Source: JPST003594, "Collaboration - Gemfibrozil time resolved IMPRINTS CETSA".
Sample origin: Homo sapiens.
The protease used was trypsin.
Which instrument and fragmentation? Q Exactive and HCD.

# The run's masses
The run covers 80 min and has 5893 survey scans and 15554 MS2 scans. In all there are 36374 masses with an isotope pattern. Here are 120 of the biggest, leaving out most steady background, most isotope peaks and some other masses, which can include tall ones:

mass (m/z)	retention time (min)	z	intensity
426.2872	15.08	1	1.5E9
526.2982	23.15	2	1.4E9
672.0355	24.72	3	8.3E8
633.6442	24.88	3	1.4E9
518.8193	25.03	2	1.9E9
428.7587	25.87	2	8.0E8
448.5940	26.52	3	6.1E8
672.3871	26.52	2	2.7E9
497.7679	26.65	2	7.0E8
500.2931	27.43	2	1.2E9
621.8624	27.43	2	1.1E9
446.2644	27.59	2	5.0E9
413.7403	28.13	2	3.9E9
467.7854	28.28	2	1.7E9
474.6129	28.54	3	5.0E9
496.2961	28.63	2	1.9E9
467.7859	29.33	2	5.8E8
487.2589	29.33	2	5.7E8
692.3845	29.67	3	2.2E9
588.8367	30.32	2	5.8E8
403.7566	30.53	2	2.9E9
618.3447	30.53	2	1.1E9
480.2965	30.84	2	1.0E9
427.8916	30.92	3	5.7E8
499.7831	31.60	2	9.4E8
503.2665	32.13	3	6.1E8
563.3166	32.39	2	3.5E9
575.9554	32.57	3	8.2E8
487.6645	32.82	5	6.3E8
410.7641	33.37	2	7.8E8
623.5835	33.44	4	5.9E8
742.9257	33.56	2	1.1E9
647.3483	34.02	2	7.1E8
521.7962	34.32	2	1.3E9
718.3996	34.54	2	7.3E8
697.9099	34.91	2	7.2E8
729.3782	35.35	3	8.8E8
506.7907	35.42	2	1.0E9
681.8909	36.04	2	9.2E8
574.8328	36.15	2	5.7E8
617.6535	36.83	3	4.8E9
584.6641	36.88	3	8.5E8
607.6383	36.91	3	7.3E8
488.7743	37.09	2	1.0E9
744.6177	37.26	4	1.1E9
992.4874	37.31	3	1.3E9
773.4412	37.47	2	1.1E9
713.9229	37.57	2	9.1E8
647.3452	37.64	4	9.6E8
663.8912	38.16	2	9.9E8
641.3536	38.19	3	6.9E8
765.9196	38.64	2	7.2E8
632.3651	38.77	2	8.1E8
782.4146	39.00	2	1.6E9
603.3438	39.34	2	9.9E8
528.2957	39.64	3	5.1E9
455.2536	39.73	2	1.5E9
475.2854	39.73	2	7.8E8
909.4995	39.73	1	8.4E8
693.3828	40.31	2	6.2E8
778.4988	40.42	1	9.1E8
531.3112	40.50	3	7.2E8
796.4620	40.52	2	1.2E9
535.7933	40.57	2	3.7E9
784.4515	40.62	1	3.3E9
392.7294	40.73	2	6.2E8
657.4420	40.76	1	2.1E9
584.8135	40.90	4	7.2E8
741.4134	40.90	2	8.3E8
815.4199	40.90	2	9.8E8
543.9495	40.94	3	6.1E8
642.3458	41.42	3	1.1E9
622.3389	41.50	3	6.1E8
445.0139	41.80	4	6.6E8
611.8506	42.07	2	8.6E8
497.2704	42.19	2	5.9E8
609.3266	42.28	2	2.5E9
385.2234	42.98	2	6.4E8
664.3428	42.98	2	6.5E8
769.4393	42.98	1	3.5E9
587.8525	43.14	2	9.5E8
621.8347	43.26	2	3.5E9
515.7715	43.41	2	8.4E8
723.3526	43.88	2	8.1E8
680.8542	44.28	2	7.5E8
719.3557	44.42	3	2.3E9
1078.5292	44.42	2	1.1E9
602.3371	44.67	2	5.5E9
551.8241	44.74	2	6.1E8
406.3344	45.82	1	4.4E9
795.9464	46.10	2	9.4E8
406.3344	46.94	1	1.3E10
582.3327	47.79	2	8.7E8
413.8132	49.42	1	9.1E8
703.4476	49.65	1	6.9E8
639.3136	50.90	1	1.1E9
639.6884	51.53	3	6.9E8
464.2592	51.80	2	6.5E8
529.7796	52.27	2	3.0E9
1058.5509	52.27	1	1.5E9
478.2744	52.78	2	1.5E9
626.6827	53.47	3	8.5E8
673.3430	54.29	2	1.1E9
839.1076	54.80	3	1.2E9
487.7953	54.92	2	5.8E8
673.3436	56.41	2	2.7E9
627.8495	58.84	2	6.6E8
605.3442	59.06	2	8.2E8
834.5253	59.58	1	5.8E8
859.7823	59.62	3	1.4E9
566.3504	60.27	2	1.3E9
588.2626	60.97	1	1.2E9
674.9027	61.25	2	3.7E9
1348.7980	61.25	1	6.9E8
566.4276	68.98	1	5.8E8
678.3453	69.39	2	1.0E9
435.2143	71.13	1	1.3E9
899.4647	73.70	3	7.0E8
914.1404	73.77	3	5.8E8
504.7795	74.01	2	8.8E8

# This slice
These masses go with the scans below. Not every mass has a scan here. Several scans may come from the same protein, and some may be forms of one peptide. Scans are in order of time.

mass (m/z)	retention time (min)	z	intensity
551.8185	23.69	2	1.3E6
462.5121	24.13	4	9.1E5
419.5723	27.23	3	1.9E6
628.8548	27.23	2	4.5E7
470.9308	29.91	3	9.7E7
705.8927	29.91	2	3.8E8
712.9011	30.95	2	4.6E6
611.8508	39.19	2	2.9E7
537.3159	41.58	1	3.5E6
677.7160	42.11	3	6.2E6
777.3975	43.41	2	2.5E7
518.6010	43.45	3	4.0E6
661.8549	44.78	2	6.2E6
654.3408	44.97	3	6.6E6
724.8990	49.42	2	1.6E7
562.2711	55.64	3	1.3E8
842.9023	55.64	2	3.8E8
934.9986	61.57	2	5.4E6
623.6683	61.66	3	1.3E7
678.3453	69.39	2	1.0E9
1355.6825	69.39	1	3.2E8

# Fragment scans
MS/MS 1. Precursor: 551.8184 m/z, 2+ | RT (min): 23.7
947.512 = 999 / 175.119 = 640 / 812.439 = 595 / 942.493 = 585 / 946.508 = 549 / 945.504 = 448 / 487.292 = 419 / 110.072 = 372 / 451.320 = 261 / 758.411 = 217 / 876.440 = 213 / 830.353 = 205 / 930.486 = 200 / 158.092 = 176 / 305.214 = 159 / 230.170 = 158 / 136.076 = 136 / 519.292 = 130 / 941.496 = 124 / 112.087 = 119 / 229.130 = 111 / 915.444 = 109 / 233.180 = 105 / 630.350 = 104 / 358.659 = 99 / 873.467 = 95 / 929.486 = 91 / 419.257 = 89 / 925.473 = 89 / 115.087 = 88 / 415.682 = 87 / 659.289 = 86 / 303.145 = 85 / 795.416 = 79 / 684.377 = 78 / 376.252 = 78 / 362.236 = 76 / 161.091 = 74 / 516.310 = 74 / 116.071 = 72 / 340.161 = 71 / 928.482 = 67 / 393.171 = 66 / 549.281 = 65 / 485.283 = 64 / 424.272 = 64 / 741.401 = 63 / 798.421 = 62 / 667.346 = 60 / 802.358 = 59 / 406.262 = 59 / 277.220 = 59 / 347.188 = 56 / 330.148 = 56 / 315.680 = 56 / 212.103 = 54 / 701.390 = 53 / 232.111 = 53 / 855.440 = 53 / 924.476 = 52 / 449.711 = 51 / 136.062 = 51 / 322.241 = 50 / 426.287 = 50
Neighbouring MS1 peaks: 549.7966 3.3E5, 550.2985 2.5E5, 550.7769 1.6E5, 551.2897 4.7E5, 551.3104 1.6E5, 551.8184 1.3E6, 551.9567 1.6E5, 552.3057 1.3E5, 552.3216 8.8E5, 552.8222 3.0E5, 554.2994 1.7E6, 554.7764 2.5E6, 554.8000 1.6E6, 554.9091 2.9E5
Potential peptides: {"(+304.21)-GGPGGAGVAR": 0.99}
Fragment annotation:
m/z 112.087: Imm-R-NH3
m/z 158.092: y1-NH3
m/z 175.119: y1
m/z 229.130: y2-NH3
m/z 305.214: whole tag
m/z 362.236: b1
m/z 419.257: b2
m/z 516.310: b3
m/z 630.350: b5
m/z 667.346: y8-NH3
m/z 684.377: y8
m/z 701.390: b6
m/z 741.401: y9
m/z 758.411: b7

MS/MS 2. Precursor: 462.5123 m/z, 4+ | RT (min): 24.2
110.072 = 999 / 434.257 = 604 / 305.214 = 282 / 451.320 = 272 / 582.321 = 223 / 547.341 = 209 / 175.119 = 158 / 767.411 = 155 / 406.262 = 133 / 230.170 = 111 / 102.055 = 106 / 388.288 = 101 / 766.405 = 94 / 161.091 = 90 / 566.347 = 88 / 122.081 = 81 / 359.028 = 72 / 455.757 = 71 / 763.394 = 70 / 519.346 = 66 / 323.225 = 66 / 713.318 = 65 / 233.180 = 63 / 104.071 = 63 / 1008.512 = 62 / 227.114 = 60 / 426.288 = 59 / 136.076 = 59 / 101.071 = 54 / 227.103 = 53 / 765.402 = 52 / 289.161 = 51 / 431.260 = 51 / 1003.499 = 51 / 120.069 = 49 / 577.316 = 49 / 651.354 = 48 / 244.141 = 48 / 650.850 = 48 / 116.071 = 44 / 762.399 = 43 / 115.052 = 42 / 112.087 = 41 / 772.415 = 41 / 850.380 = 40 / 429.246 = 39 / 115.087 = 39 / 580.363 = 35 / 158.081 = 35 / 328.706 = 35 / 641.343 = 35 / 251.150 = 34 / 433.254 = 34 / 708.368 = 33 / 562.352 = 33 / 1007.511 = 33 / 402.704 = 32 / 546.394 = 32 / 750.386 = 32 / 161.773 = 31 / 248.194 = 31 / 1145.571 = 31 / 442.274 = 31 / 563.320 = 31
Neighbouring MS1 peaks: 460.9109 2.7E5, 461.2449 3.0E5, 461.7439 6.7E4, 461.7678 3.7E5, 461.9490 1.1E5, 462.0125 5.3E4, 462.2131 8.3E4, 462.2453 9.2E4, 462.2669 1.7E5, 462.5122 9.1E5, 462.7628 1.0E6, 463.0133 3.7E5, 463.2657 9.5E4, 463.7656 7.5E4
Potential peptides: {"(+304.21)-ELHSRPEQDK(+304.21)": 0.99}
Fragment annotation:
m/z 101.071: Imm-Q
m/z 102.055: Imm-E
m/z 110.072: Imm-H
m/z 112.087: Imm-R-NH3
m/z 227.103: PE internal
m/z 244.141: SR internal
m/z 251.150: LH internal
m/z 305.214: whole tag
m/z 406.262: a1
m/z 434.257: b1
m/z 451.320: y1
m/z 455.757: b5-NH3 2+
m/z 519.346: a2
m/z 547.341: b2
m/z 566.347: y2
m/z 577.316: b7 2+
m/z 582.321: y7 2+
m/z 641.343: b8 2+
m/z 650.850: y8 2+
m/z 651.354: y8 2+ iso1

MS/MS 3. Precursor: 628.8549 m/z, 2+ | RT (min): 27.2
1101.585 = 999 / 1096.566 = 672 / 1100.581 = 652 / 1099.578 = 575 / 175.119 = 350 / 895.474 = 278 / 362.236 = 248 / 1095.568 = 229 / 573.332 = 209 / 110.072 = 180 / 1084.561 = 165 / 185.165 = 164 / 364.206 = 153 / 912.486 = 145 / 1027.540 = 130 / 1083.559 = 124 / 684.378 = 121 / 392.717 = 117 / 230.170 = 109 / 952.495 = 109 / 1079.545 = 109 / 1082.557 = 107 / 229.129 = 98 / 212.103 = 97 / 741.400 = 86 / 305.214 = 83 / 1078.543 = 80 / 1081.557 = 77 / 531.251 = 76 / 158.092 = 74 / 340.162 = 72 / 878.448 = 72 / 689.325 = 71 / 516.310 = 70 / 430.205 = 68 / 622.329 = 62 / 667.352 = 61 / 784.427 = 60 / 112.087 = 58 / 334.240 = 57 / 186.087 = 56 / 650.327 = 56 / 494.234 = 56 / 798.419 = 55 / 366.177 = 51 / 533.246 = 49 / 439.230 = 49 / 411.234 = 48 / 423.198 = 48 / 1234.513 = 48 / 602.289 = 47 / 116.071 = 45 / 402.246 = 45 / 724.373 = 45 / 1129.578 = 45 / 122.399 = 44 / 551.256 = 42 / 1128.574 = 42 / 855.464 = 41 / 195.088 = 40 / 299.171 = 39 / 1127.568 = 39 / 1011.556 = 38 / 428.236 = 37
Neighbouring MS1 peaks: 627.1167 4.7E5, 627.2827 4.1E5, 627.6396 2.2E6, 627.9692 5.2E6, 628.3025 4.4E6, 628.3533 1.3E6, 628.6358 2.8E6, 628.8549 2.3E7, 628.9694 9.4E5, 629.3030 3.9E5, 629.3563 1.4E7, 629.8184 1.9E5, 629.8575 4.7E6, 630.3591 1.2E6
Compared with scan 1, the neutral mass is about 154.07 Da heavier. Shared peaks include scan 1's b1, y1, y8 and y9. Shifted by that mass: that scan's b2 to 573.332 (b4 here), b5 to 784.427 (b7 here), b6 to 855.464 (b8 here), b7 to 912.486 (b9 here).
Potential peptides: {"(+304.21)-GPGGPGGAGVAR": 0.99}
Fragment annotation:
m/z 112.087: Imm-R-NH3
m/z 158.092: y1-NH3
m/z 175.119: y1
m/z 186.087: GGA internal
m/z 212.103: PGG internal
m/z 229.129: y2-NH3
m/z 299.171: AGVA internal
m/z 305.214: whole tag
m/z 334.240: a1
m/z 340.162: PGGAG internal
m/z 362.236: b1
m/z 366.177: PGGPG internal
m/z 402.246: y4
m/z 423.198: PGGPGG internal
m/z 439.230: PGGAGV internal
m/z 516.310: b3
m/z 573.332: b4
m/z 667.352: y8-NH3
m/z 684.378: y8
m/z 724.373: y9-NH3
m/z 741.400: y9
m/z 784.427: b7
m/z 798.419: y10
m/z 855.464: b8
m/z 878.448: y11-NH3
m/z 895.474: y11
m/z 912.486: b9
m/z 1011.556: b10

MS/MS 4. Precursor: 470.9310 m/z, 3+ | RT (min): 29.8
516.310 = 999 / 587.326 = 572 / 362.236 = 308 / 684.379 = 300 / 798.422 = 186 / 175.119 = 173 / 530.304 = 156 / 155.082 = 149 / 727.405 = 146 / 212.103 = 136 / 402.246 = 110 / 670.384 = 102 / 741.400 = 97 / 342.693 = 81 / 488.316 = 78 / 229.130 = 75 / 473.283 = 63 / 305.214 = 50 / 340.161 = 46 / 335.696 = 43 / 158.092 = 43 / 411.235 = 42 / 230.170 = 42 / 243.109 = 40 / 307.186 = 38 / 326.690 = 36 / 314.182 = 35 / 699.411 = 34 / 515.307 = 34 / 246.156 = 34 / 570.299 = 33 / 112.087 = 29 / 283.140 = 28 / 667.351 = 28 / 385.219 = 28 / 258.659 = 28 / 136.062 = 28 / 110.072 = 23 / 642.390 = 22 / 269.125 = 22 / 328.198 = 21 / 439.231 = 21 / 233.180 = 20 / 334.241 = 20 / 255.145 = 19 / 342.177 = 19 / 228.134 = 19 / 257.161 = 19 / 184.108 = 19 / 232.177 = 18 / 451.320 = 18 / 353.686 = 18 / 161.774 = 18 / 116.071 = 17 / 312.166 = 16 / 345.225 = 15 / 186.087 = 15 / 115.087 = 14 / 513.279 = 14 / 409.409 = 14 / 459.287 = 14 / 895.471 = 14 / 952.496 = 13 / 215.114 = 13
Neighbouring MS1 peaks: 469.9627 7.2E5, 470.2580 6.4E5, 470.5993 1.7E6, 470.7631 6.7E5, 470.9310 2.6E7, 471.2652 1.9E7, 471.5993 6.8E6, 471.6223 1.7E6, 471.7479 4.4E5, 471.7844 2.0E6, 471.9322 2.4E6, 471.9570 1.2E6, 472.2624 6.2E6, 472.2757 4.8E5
Against scan 3, the neutral mass is about 154.08 Da heavier. Shared peaks include scan 3's b1, b3, y1, y4, y8, y9, y10 and y11. Moved by the same mass: that scan's b4 to 727.405 (b6 here).
Potential peptides: {"(+304.21)-GPGPGGPGGAGVAR": 0.99}
Fragment annotation:
m/z 112.087: Imm-R-NH3
m/z 155.082: PG internal
m/z 158.092: y1-NH3
m/z 175.119: y1
m/z 186.087: GGA internal
m/z 212.103: GPG internal
m/z 228.134: AGV internal
m/z 229.130: y2-NH3
m/z 243.109: GGAG internal
m/z 246.156: y2
m/z 269.125: GPGG internal
m/z 283.140: PGGA internal
m/z 305.214: whole tag
m/z 328.198: y3-NH3
m/z 334.241: a1
m/z 340.161: PGGAG internal
m/z 342.693: y8 2+
m/z 345.225: y3
m/z 362.236: b1
m/z 385.219: y4-NH3
m/z 402.246: y4
m/z 439.231: PGGAGV internal
m/z 459.287: b2
m/z 473.283: y5
m/z 488.316: a3
m/z 513.279: y6-NH3
m/z 516.310: b3
m/z 530.304: y6
m/z 570.299: y7-NH3
m/z 587.326: y7
m/z 642.390: a5
m/z 667.351: y8-NH3
m/z 670.384: b5
m/z 684.379: y8
m/z 699.411: a6
m/z 727.405: b6
m/z 741.400: y9
m/z 798.422: y10
m/z 895.471: y11
m/z 952.496: y12

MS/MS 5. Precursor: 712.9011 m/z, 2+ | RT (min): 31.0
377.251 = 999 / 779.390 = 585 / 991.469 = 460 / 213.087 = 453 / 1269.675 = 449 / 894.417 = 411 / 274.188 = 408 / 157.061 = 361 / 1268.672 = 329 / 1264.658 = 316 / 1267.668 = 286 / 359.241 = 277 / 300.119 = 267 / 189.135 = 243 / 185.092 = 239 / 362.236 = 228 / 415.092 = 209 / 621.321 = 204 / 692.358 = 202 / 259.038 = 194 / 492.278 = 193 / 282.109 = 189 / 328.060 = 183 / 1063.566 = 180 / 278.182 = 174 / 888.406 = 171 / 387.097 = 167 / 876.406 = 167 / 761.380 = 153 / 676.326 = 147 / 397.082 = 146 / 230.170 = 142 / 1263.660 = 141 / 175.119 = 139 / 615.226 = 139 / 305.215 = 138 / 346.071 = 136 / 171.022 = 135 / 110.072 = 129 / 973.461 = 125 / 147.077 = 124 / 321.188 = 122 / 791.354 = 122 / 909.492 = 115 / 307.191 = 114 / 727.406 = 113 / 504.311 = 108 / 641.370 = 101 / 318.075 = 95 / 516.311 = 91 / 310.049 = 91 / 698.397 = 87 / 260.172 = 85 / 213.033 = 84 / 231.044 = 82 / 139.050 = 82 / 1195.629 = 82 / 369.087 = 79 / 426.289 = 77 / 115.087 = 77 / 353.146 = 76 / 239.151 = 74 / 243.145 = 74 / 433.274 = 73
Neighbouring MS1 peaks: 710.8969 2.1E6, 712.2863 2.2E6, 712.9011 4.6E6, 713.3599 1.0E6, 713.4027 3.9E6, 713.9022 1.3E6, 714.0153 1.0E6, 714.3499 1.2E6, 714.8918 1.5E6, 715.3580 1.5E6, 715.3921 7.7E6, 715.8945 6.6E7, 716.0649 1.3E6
Potential peptides: {"(+304.21)-GPGPGGPGGAGVAR(+14.02)": 0.40}
Fragment annotation:
m/z 189.135: y1
m/z 243.145: y2-NH3
m/z 260.172: y2
m/z 305.215: whole tag
m/z 359.241: y3
m/z 362.236: b1
m/z 516.311: b3
m/z 698.397: y8
m/z 727.406: b6
m/z 909.492: y11
m/z 1063.566: y13

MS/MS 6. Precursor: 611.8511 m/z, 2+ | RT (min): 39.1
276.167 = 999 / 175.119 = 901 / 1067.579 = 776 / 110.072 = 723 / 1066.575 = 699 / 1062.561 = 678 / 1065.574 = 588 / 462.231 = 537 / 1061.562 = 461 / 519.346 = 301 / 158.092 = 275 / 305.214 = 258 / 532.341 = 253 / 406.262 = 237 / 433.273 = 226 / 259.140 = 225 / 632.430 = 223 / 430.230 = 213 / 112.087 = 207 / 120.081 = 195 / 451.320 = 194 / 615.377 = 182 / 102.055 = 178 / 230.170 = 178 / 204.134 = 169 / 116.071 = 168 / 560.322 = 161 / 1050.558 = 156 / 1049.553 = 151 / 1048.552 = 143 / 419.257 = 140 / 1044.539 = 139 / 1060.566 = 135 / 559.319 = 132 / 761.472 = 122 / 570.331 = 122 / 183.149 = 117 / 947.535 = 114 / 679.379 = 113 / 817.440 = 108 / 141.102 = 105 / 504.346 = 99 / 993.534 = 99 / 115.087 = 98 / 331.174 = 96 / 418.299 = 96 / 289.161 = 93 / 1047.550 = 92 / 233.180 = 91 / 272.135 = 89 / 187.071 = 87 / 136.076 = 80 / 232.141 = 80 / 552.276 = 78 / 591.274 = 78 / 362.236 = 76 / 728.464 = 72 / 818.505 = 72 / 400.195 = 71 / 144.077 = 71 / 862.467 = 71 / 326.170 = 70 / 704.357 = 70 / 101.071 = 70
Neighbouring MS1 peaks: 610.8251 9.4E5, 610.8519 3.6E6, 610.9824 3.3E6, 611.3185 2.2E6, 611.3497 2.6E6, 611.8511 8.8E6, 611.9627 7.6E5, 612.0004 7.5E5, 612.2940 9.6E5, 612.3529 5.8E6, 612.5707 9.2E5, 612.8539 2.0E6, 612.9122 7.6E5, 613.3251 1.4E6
Potential peptides: {"(+304.21)-TLLEGETR": 0.99}
Fragment annotation:
m/z 102.055: Imm-E
m/z 112.087: Imm-R-NH3
m/z 158.092: y1-NH3
m/z 175.119: y1
m/z 259.140: y2-NH3
m/z 276.167: y2
m/z 305.214: whole tag
m/z 406.262: b1
m/z 462.231: y4
m/z 519.346: b2
m/z 591.274: y5
m/z 632.430: b3
m/z 704.357: y6
m/z 761.472: b4
m/z 817.440: y7
m/z 947.535: b6

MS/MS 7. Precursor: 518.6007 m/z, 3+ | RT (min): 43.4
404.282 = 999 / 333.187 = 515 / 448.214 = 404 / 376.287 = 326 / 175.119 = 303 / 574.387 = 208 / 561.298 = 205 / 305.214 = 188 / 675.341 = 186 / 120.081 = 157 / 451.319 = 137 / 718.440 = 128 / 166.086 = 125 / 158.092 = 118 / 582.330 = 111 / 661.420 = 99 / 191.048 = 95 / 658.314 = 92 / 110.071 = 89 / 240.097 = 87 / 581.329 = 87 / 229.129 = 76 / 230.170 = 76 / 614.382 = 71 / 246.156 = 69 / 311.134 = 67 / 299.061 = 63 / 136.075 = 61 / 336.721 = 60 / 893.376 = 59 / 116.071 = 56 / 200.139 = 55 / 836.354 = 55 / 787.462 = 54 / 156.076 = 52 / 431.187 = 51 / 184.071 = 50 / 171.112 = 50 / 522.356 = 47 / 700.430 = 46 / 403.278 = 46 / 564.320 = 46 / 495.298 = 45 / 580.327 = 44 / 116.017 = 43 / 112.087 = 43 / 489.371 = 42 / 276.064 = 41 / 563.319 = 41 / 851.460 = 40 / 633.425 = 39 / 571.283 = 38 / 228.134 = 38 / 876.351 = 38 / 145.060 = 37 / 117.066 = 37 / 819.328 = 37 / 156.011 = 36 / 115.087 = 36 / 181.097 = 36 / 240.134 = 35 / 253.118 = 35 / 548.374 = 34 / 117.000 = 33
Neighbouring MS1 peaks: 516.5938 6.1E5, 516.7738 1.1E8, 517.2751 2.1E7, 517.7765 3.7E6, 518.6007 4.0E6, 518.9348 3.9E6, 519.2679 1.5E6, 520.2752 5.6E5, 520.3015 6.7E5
Potential peptides: {"(+304.21)-VIGSGC(+57.02)N(+0.98)LDSAR": 0.99}
Fragment annotation:
m/z 112.087: Imm-R-NH3
m/z 117.066: GS-CO internal
m/z 145.060: GS internal
m/z 158.092: y1-NH3
m/z 171.112: IG internal
m/z 175.119: y1
m/z 229.129: y2-NH3
m/z 246.156: y2
m/z 276.064: C(+57.02)N(+0.98) internal
m/z 305.214: whole tag
m/z 333.187: y3
m/z 376.287: a1
m/z 404.282: b1
m/z 431.187: y4-NH3
m/z 448.214: y4
m/z 489.371: a2
m/z 561.298: y5
m/z 574.387: b3
m/z 633.425: a4
m/z 658.314: y6-H2O
m/z 661.420: b4
m/z 700.430: b5-H2O
m/z 718.440: b5
m/z 819.328: y7-NH3
m/z 836.354: y7
m/z 876.351: y8-NH3
m/z 893.376: y8

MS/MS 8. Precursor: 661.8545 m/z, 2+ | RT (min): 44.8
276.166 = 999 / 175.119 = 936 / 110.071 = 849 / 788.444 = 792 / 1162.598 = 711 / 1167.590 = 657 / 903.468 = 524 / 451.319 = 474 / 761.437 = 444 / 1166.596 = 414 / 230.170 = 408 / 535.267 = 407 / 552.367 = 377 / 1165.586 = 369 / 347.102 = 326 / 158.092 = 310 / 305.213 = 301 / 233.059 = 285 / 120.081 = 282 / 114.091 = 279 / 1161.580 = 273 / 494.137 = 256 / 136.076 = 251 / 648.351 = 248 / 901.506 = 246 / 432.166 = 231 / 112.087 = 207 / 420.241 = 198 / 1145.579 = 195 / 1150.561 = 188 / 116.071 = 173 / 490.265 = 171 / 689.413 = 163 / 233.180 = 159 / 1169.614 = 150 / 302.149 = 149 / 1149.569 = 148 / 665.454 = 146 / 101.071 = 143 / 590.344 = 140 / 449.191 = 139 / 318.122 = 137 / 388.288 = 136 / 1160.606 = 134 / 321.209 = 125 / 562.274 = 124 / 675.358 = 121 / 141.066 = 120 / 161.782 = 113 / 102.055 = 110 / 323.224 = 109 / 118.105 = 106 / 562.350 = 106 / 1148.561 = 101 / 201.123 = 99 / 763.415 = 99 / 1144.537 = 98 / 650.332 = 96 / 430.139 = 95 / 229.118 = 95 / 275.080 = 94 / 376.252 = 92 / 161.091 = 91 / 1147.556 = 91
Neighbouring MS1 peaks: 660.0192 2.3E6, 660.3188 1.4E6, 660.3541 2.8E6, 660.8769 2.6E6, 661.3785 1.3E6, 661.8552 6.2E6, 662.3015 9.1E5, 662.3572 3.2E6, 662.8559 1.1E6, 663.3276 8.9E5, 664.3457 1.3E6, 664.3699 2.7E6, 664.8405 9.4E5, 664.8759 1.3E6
Potential peptides: {"(+304.21)-DDILINC(+57.02)R": 0.99}
Fragment annotation:
m/z 112.087: Imm-R-NH3
m/z 158.092: y1-NH3
m/z 175.119: y1
m/z 305.213: whole tag
m/z 318.122: y2-NH3
m/z 420.241: b1
m/z 432.166: y3-NH3
m/z 449.191: y3
m/z 535.267: b2
m/z 562.274: y4
m/z 648.351: b3
m/z 675.358: y5
m/z 761.437: b4
m/z 788.444: y6
m/z 903.468: y7

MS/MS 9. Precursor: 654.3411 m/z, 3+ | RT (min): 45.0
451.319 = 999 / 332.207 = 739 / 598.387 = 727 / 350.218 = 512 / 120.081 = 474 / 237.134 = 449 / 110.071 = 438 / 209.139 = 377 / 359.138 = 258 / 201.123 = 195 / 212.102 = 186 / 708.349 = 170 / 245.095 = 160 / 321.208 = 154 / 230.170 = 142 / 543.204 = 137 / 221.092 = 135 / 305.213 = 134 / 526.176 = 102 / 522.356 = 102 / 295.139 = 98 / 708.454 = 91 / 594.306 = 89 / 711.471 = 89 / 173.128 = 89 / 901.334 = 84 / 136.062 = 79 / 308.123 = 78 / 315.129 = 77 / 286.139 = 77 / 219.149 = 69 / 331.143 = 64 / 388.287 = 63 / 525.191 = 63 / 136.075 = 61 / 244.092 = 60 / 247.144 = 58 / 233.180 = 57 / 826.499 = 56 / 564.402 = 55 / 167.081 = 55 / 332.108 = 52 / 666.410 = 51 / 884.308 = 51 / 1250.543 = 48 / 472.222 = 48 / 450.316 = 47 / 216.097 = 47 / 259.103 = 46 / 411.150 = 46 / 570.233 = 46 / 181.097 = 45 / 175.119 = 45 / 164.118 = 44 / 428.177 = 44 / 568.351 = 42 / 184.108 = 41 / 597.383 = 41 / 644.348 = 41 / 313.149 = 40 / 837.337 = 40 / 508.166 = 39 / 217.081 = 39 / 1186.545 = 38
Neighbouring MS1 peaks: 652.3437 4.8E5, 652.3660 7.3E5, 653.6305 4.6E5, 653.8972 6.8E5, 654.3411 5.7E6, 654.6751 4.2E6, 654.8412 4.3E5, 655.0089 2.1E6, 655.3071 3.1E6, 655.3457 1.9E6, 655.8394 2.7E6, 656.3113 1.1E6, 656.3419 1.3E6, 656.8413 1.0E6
Potential peptides: {"HVIPM(+15.99)NPNTDDLFK(+304.21)": 0.98}
Fragment annotation:
m/z 110.071: Imm-H
m/z 120.081: Imm-F
m/z 184.108: NP-CO internal
m/z 209.139: a2
m/z 212.102: NP internal
m/z 216.097: NT internal
m/z 217.081: TD internal
m/z 237.134: b2
m/z 245.095: PM(+15.99) internal
m/z 295.139: PNT-H2O internal
m/z 305.213: whole tag
m/z 313.149: PNT internal
m/z 332.108: TDD internal
m/z 332.207: b3-H2O
m/z 350.218: b3
m/z 359.138: PM(+15.99)N internal
m/z 428.177: PNTD internal
m/z 451.319: y1
m/z 472.222: IPM(+15.99)N internal
m/z 543.204: PNTDD internal
m/z 570.233: PM(+15.99)NPN internal
m/z 594.306: b5
m/z 598.387: y2
m/z 644.348: b6-CH4SO
m/z 708.349: b6
m/z 711.471: y3
m/z 826.499: y4
m/z 1186.545: b11-CH4SO
m/z 1250.543: b11

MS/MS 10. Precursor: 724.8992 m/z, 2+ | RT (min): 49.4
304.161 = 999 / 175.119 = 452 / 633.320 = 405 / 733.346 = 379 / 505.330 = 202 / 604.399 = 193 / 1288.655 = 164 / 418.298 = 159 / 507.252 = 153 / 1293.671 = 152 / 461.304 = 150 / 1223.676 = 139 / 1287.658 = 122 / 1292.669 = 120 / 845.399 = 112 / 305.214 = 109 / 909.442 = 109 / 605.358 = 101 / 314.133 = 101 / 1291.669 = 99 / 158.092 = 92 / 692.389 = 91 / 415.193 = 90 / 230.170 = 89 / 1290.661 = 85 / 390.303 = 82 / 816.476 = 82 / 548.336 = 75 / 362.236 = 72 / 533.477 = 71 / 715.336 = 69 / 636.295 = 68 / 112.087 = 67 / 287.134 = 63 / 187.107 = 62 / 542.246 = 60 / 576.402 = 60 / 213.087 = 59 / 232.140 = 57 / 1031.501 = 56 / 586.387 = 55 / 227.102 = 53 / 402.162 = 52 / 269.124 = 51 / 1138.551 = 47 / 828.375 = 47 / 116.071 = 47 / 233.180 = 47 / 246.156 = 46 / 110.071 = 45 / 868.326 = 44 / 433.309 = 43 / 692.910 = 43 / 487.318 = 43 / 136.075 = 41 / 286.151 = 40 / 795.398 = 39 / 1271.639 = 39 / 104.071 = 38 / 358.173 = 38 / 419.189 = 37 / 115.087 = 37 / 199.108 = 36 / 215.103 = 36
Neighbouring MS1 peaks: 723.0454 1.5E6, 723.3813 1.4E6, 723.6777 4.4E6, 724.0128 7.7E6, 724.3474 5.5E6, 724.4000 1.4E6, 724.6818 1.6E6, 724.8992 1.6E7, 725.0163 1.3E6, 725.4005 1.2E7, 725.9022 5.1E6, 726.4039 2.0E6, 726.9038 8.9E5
Potential peptides: {"(+304.21)-LSVPDTIDER": 0.99}
Fragment annotation:
m/z 112.087: Imm-R-NH3
m/z 158.092: y1-NH3
m/z 175.119: y1
m/z 187.107: SV internal
m/z 213.087: PD internal
m/z 286.151: y2-H2O
m/z 287.134: y2-NH3
m/z 304.161: y2
m/z 305.214: whole tag
m/z 314.133: PDT internal
m/z 390.303: a1
m/z 402.162: y3-NH3
m/z 418.298: b1
m/z 419.189: y3
m/z 487.318: b2-H2O
m/z 505.330: b2
m/z 507.252: y9-H2O 2+
m/z 542.246: PDTID internal
m/z 576.402: a3
m/z 586.387: b3-H2O
m/z 604.399: b3
m/z 633.320: y5
m/z 816.476: b5
m/z 828.375: y7-NH3
m/z 845.399: y7
m/z 1031.501: y9

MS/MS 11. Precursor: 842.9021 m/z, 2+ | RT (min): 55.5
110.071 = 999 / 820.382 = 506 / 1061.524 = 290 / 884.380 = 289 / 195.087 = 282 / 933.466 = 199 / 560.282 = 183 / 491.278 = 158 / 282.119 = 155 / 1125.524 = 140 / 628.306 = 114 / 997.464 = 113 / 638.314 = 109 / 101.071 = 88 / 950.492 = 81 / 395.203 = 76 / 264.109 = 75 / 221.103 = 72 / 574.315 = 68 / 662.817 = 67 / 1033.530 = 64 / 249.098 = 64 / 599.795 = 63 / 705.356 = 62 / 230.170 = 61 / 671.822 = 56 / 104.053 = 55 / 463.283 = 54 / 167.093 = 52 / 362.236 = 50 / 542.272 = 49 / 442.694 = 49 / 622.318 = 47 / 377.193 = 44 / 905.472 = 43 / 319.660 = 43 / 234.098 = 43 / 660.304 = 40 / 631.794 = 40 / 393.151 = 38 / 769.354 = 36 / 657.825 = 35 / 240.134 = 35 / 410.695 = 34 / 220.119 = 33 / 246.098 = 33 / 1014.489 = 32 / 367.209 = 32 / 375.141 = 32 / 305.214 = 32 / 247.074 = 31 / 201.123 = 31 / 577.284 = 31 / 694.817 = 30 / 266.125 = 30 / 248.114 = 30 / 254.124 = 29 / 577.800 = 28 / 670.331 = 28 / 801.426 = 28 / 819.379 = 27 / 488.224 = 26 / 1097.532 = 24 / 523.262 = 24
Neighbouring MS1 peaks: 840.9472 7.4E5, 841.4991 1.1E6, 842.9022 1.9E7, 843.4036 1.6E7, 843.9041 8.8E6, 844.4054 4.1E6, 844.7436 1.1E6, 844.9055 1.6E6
Potential peptides: {"(+304.21)-GEM(+15.99)MDLQHGSLF": 0.60, "(+304.21)-GEMM(+15.99)DLQHGSLF": 0.40}
The site of the modification is ambiguous.
Fragment annotation, assuming the first:
m/z 101.071: Imm-Q
m/z 104.053: Imm-M
m/z 110.071: Imm-H
m/z 167.093: HG-CO internal
m/z 195.087: HG internal
m/z 201.123: SL internal
m/z 247.074: MD internal
m/z 264.109: HGS-H2O internal
m/z 266.125: QH internal
m/z 282.119: HGS internal
m/z 305.214: whole tag
m/z 362.236: b1
m/z 395.203: HGSL internal
m/z 463.283: a2
m/z 491.278: b2
m/z 542.272: y5-H2O
m/z 560.282: y5
m/z 574.315: b3-CH4SO
m/z 631.794: b8 2+
m/z 638.314: b3
m/z 660.304: b9 2+
m/z 670.331: y6-H2O
m/z 694.817: b10-H2O 2+
m/z 705.356: b4-CH4SO
m/z 769.354: b4
m/z 801.426: y7
m/z 820.382: b5-CH4SO
m/z 884.380: b5
m/z 933.466: b6-CH4SO
m/z 997.464: b6
m/z 1061.524: b7-CH4SO
m/z 1097.532: a7
m/z 1125.524: b7

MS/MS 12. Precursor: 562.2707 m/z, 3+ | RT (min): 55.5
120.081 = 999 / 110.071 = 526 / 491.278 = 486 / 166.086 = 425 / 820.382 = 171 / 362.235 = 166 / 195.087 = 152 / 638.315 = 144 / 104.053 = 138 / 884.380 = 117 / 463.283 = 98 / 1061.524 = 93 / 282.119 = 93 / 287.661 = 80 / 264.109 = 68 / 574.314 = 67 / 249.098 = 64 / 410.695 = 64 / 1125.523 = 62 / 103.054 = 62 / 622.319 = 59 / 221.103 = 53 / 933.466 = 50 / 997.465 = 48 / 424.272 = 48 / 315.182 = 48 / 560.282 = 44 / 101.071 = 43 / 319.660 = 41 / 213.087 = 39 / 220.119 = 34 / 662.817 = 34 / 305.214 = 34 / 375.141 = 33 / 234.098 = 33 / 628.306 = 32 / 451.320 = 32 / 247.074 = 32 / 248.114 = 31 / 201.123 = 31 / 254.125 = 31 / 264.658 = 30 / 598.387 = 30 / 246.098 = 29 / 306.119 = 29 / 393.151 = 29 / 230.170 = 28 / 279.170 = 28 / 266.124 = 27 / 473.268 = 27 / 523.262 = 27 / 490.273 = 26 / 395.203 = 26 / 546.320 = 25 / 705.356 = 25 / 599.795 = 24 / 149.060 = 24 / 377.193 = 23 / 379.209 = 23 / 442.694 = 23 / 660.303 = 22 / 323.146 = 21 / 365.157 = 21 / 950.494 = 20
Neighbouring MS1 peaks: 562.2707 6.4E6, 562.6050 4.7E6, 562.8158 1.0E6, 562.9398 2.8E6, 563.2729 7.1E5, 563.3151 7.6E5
Potential peptides: {"(+304.21)-GEM(+15.99)MDLQHGSLF": 0.85, "(+304.21)-GEMM(+15.99)DLQHGSLF": 0.10}
The site of the modification is ambiguous.
Fragment annotation, assuming the first:
m/z 101.071: Imm-Q
m/z 104.053: Imm-M
m/z 110.071: Imm-H
m/z 120.081: Imm-F
m/z 166.086: y1
m/z 195.087: HG internal
m/z 201.123: SL internal
m/z 247.074: MD internal
m/z 264.109: HGS-H2O internal
m/z 266.124: QH internal
m/z 279.170: y2
m/z 282.119: HGS internal
m/z 305.214: whole tag
m/z 323.146: QHG internal
m/z 362.235: b1
m/z 379.209: LQH internal
m/z 395.203: HGSL internal
m/z 463.283: a2
m/z 473.268: b2-H2O
m/z 491.278: b2
m/z 560.282: y5
m/z 574.314: b3-CH4SO
m/z 638.315: b3
m/z 660.303: b9 2+
m/z 705.356: b4-CH4SO
m/z 820.382: b5-CH4SO
m/z 884.380: b5
m/z 933.466: b6-CH4SO
m/z 997.465: b6
m/z 1061.524: b7-CH4SO
m/z 1125.523: b7

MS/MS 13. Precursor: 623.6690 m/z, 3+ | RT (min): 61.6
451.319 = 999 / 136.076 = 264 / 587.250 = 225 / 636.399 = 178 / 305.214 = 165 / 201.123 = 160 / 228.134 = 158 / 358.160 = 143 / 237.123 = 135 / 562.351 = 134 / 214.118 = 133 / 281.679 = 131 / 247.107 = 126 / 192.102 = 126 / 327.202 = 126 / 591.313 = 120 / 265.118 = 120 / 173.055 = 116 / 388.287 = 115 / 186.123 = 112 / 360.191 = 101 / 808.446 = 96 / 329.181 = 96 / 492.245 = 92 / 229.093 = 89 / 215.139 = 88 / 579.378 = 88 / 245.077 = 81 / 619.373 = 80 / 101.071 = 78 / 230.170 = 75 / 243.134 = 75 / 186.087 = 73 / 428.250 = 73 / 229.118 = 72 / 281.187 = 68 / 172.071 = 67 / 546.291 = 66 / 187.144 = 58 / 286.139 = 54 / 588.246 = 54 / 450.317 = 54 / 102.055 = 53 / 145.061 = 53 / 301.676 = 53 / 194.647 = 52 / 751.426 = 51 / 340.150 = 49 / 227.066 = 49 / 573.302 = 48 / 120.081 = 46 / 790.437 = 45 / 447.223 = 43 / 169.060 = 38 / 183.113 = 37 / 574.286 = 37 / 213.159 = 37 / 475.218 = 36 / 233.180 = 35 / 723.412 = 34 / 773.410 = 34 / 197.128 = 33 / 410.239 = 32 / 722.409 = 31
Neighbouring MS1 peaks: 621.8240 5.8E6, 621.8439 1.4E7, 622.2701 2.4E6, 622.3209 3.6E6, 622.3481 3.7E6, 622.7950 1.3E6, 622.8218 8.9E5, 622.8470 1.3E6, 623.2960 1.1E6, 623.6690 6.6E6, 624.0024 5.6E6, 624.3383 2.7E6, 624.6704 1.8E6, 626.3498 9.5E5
Potential peptides: {"YTLNVLEDLGDGQK(+304.21)": 0.99}
Fragment annotation:
m/z 101.071: Imm-Q
m/z 102.055: Imm-E
m/z 136.076: Imm-Y
m/z 145.061: GD-CO internal
m/z 173.055: GD internal
m/z 186.087: GQ internal
m/z 186.123: NV-CO internal
m/z 187.144: TL-CO internal
m/z 197.128: TL-H2O internal
m/z 201.123: DL-CO internal
m/z 213.159: VL internal
m/z 214.118: NV internal
m/z 215.139: TL internal
m/z 227.066: ED-H2O internal
m/z 228.134: LN internal
m/z 229.118: DL internal
m/z 237.123: a2
m/z 243.134: LE internal
m/z 245.077: ED internal
m/z 247.107: b2-H2O
m/z 265.118: b2
m/z 281.679: y2-NH3 2+
m/z 286.139: DLG internal
m/z 305.214: whole tag
m/z 327.202: LNV internal
m/z 329.181: TLN internal
m/z 340.150: LED-H2O internal
m/z 358.160: LED internal
m/z 360.191: b3-H2O
m/z 428.250: TLNV internal
m/z 451.319: y1
m/z 475.218: b4-NH3
m/z 492.245: b4
m/z 562.351: y2-NH3
m/z 573.302: b5-H2O
m/z 574.286: b5-NH3
m/z 579.378: y2
m/z 591.313: b5
m/z 619.373: y3-NH3
m/z 636.399: y3
m/z 751.426: y4
m/z 790.437: y5-H2O
m/z 808.446: y5

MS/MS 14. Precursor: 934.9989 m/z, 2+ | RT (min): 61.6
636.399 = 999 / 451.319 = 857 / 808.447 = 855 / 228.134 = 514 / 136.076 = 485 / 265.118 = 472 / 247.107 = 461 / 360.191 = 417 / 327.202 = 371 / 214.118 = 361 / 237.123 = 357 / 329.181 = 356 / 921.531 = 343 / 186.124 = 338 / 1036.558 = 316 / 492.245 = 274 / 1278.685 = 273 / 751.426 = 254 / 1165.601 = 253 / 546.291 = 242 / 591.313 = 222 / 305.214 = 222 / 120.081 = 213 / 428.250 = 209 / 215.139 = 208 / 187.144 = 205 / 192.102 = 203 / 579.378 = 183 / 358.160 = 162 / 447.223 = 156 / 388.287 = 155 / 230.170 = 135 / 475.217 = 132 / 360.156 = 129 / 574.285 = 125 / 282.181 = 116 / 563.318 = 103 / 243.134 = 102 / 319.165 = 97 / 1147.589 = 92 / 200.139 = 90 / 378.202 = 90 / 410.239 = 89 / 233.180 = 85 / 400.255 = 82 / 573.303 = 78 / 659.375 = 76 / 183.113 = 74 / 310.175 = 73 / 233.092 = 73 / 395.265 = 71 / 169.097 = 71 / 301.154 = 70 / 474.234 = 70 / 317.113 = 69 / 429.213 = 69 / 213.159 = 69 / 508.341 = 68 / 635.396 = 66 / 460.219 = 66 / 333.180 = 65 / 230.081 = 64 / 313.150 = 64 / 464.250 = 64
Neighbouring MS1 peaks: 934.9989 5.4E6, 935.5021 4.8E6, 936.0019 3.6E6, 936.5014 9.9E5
Same neutral mass as scan 13, at another charge and at about the same time. Shared peaks include that scan's b2, b4, b5, y1, y2, y3, y4 and y5.
Potential peptides: {"YTLNVLEDLGDGQK(+304.21)": 0.99}
Fragment annotation:
m/z 136.076: Imm-Y
m/z 186.124: NV-CO internal
m/z 187.144: TL-CO internal
m/z 200.139: LN-CO internal
m/z 213.159: VL internal
m/z 214.118: NV internal
m/z 215.139: TL internal
m/z 228.134: LN internal
m/z 237.123: a2
m/z 243.134: LE internal
m/z 247.107: b2-H2O
m/z 265.118: b2
m/z 305.214: whole tag
m/z 327.202: LNV internal
m/z 329.181: TLN internal
m/z 358.160: LED internal
m/z 360.191: b3-H2O
m/z 378.202: b3
m/z 428.250: TLNV internal
m/z 451.319: y1
m/z 464.250: a4
m/z 474.234: b4-H2O
m/z 475.217: b4-NH3
m/z 492.245: b4
m/z 563.318: a5
m/z 573.303: b5-H2O
m/z 574.285: b5-NH3
m/z 579.378: y2
m/z 591.313: b5
m/z 636.399: y3
m/z 751.426: y4
m/z 808.447: y5
m/z 921.531: y6
m/z 1036.558: y7
m/z 1147.589: y8-H2O
m/z 1165.601: y8
m/z 1278.685: y9

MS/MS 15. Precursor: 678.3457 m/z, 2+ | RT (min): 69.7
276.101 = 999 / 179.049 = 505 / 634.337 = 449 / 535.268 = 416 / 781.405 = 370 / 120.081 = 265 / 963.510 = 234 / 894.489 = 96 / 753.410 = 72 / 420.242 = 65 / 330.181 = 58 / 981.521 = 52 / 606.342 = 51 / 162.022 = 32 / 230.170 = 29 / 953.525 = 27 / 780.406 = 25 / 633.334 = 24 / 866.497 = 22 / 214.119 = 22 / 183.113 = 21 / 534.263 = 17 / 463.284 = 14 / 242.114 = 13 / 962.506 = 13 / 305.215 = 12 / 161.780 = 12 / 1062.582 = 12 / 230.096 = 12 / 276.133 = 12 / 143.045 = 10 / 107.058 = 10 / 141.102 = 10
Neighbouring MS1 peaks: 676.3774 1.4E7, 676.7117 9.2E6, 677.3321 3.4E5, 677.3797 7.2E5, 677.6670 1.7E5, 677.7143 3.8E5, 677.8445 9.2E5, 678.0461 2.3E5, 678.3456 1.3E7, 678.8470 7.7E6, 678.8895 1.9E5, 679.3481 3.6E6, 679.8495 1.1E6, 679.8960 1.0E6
Potential peptides: {"(+304.21)-DDVFLSVPC(+57.02)": 0.99}
Fragment annotation:
m/z 120.081: Imm-F
m/z 179.049: y1
m/z 276.101: y2
m/z 305.215: whole tag
m/z 420.242: b1
m/z 535.268: b2
m/z 606.342: a3
m/z 634.337: b3
m/z 753.410: a4
m/z 781.405: b4
m/z 866.497: a5
m/z 894.489: b5
m/z 953.525: a6
m/z 963.510: b6-H2O
m/z 981.521: b6
m/z 1062.582: b7-H2O

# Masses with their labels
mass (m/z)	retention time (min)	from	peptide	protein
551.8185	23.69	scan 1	(+304.21)-GGPGGAGVAR	NRGN
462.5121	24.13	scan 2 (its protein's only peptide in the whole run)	(+304.21)-ELHSRPEQDK(+304.21)	DCTN2 (rests on one peptide)
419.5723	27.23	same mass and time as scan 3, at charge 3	(+304.21)-GPGGPGGAGVAR	NRGN
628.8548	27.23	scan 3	(+304.21)-GPGGPGGAGVAR	NRGN
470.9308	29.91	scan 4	(+304.21)-GPGPGGPGGAGVAR	NRGN
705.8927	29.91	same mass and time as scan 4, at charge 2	(+304.21)-GPGPGGPGGAGVAR	NRGN
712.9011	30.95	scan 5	(+304.21)-GPGPGGPGGAGVAR(+14.02) (only a guess)	NRGN, if the peptide is right
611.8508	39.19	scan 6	(+304.21)-TLLEGETR	PLS3
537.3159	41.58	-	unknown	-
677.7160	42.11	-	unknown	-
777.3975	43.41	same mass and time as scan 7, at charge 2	(+304.21)-VIGSGC(+57.02)N(+0.98)LDSAR	LDHA (or a close relative)
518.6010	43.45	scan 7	(+304.21)-VIGSGC(+57.02)N(+0.98)LDSAR	LDHA (or a close relative)
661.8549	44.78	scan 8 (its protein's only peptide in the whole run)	(+304.21)-DDILINC(+57.02)R	DCAF6 (rests on one peptide)
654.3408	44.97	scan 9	HVIPM(+15.99)NPNTDDLFK(+304.21)	PLS3
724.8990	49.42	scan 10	(+304.21)-LSVPDTIDER	PLS3 (or a close relative)
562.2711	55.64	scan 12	(+304.21)-GEM(+15.99)MDLQHGSLF (site uncertain)	LDHA (or a close relative)
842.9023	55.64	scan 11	(+304.21)-GEM(+15.99)MDLQHGSLF (site uncertain)	LDHA (or a close relative)
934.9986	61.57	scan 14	YTLNVLEDLGDGQK(+304.21)	PLS3
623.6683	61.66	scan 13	YTLNVLEDLGDGQK(+304.21)	PLS3
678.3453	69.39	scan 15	(+304.21)-DDVFLSVPC(+57.02)	LDHA
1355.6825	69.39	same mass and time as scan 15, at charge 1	(+304.21)-DDVFLSVPC(+57.02)	LDHA

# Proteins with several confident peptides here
- Scans 1, 3 and 4: 3 peptides of Neurogranin (NRGN, Q92686). These scans cover residues 55-68 of its 78 residues. Scan 5 may belong here too.
- Scans 6, 9, 10, 13 and 14: 4 peptides of Plastin-3 (PLS3, P13797). These scans cover residues 145-158, 172-181, 391-398 and 505-518 of its 630 residues. 1 of the peptides could also come from a close relative.
- Scans 7, 11, 12 and 15: 3 peptides of L-lactate dehydrogenase A chain (LDHA, P00338). These scans cover residues 60-71, 158-169 and 285-293 of its 332 residues. 2 of the peptides could also come from a close relative.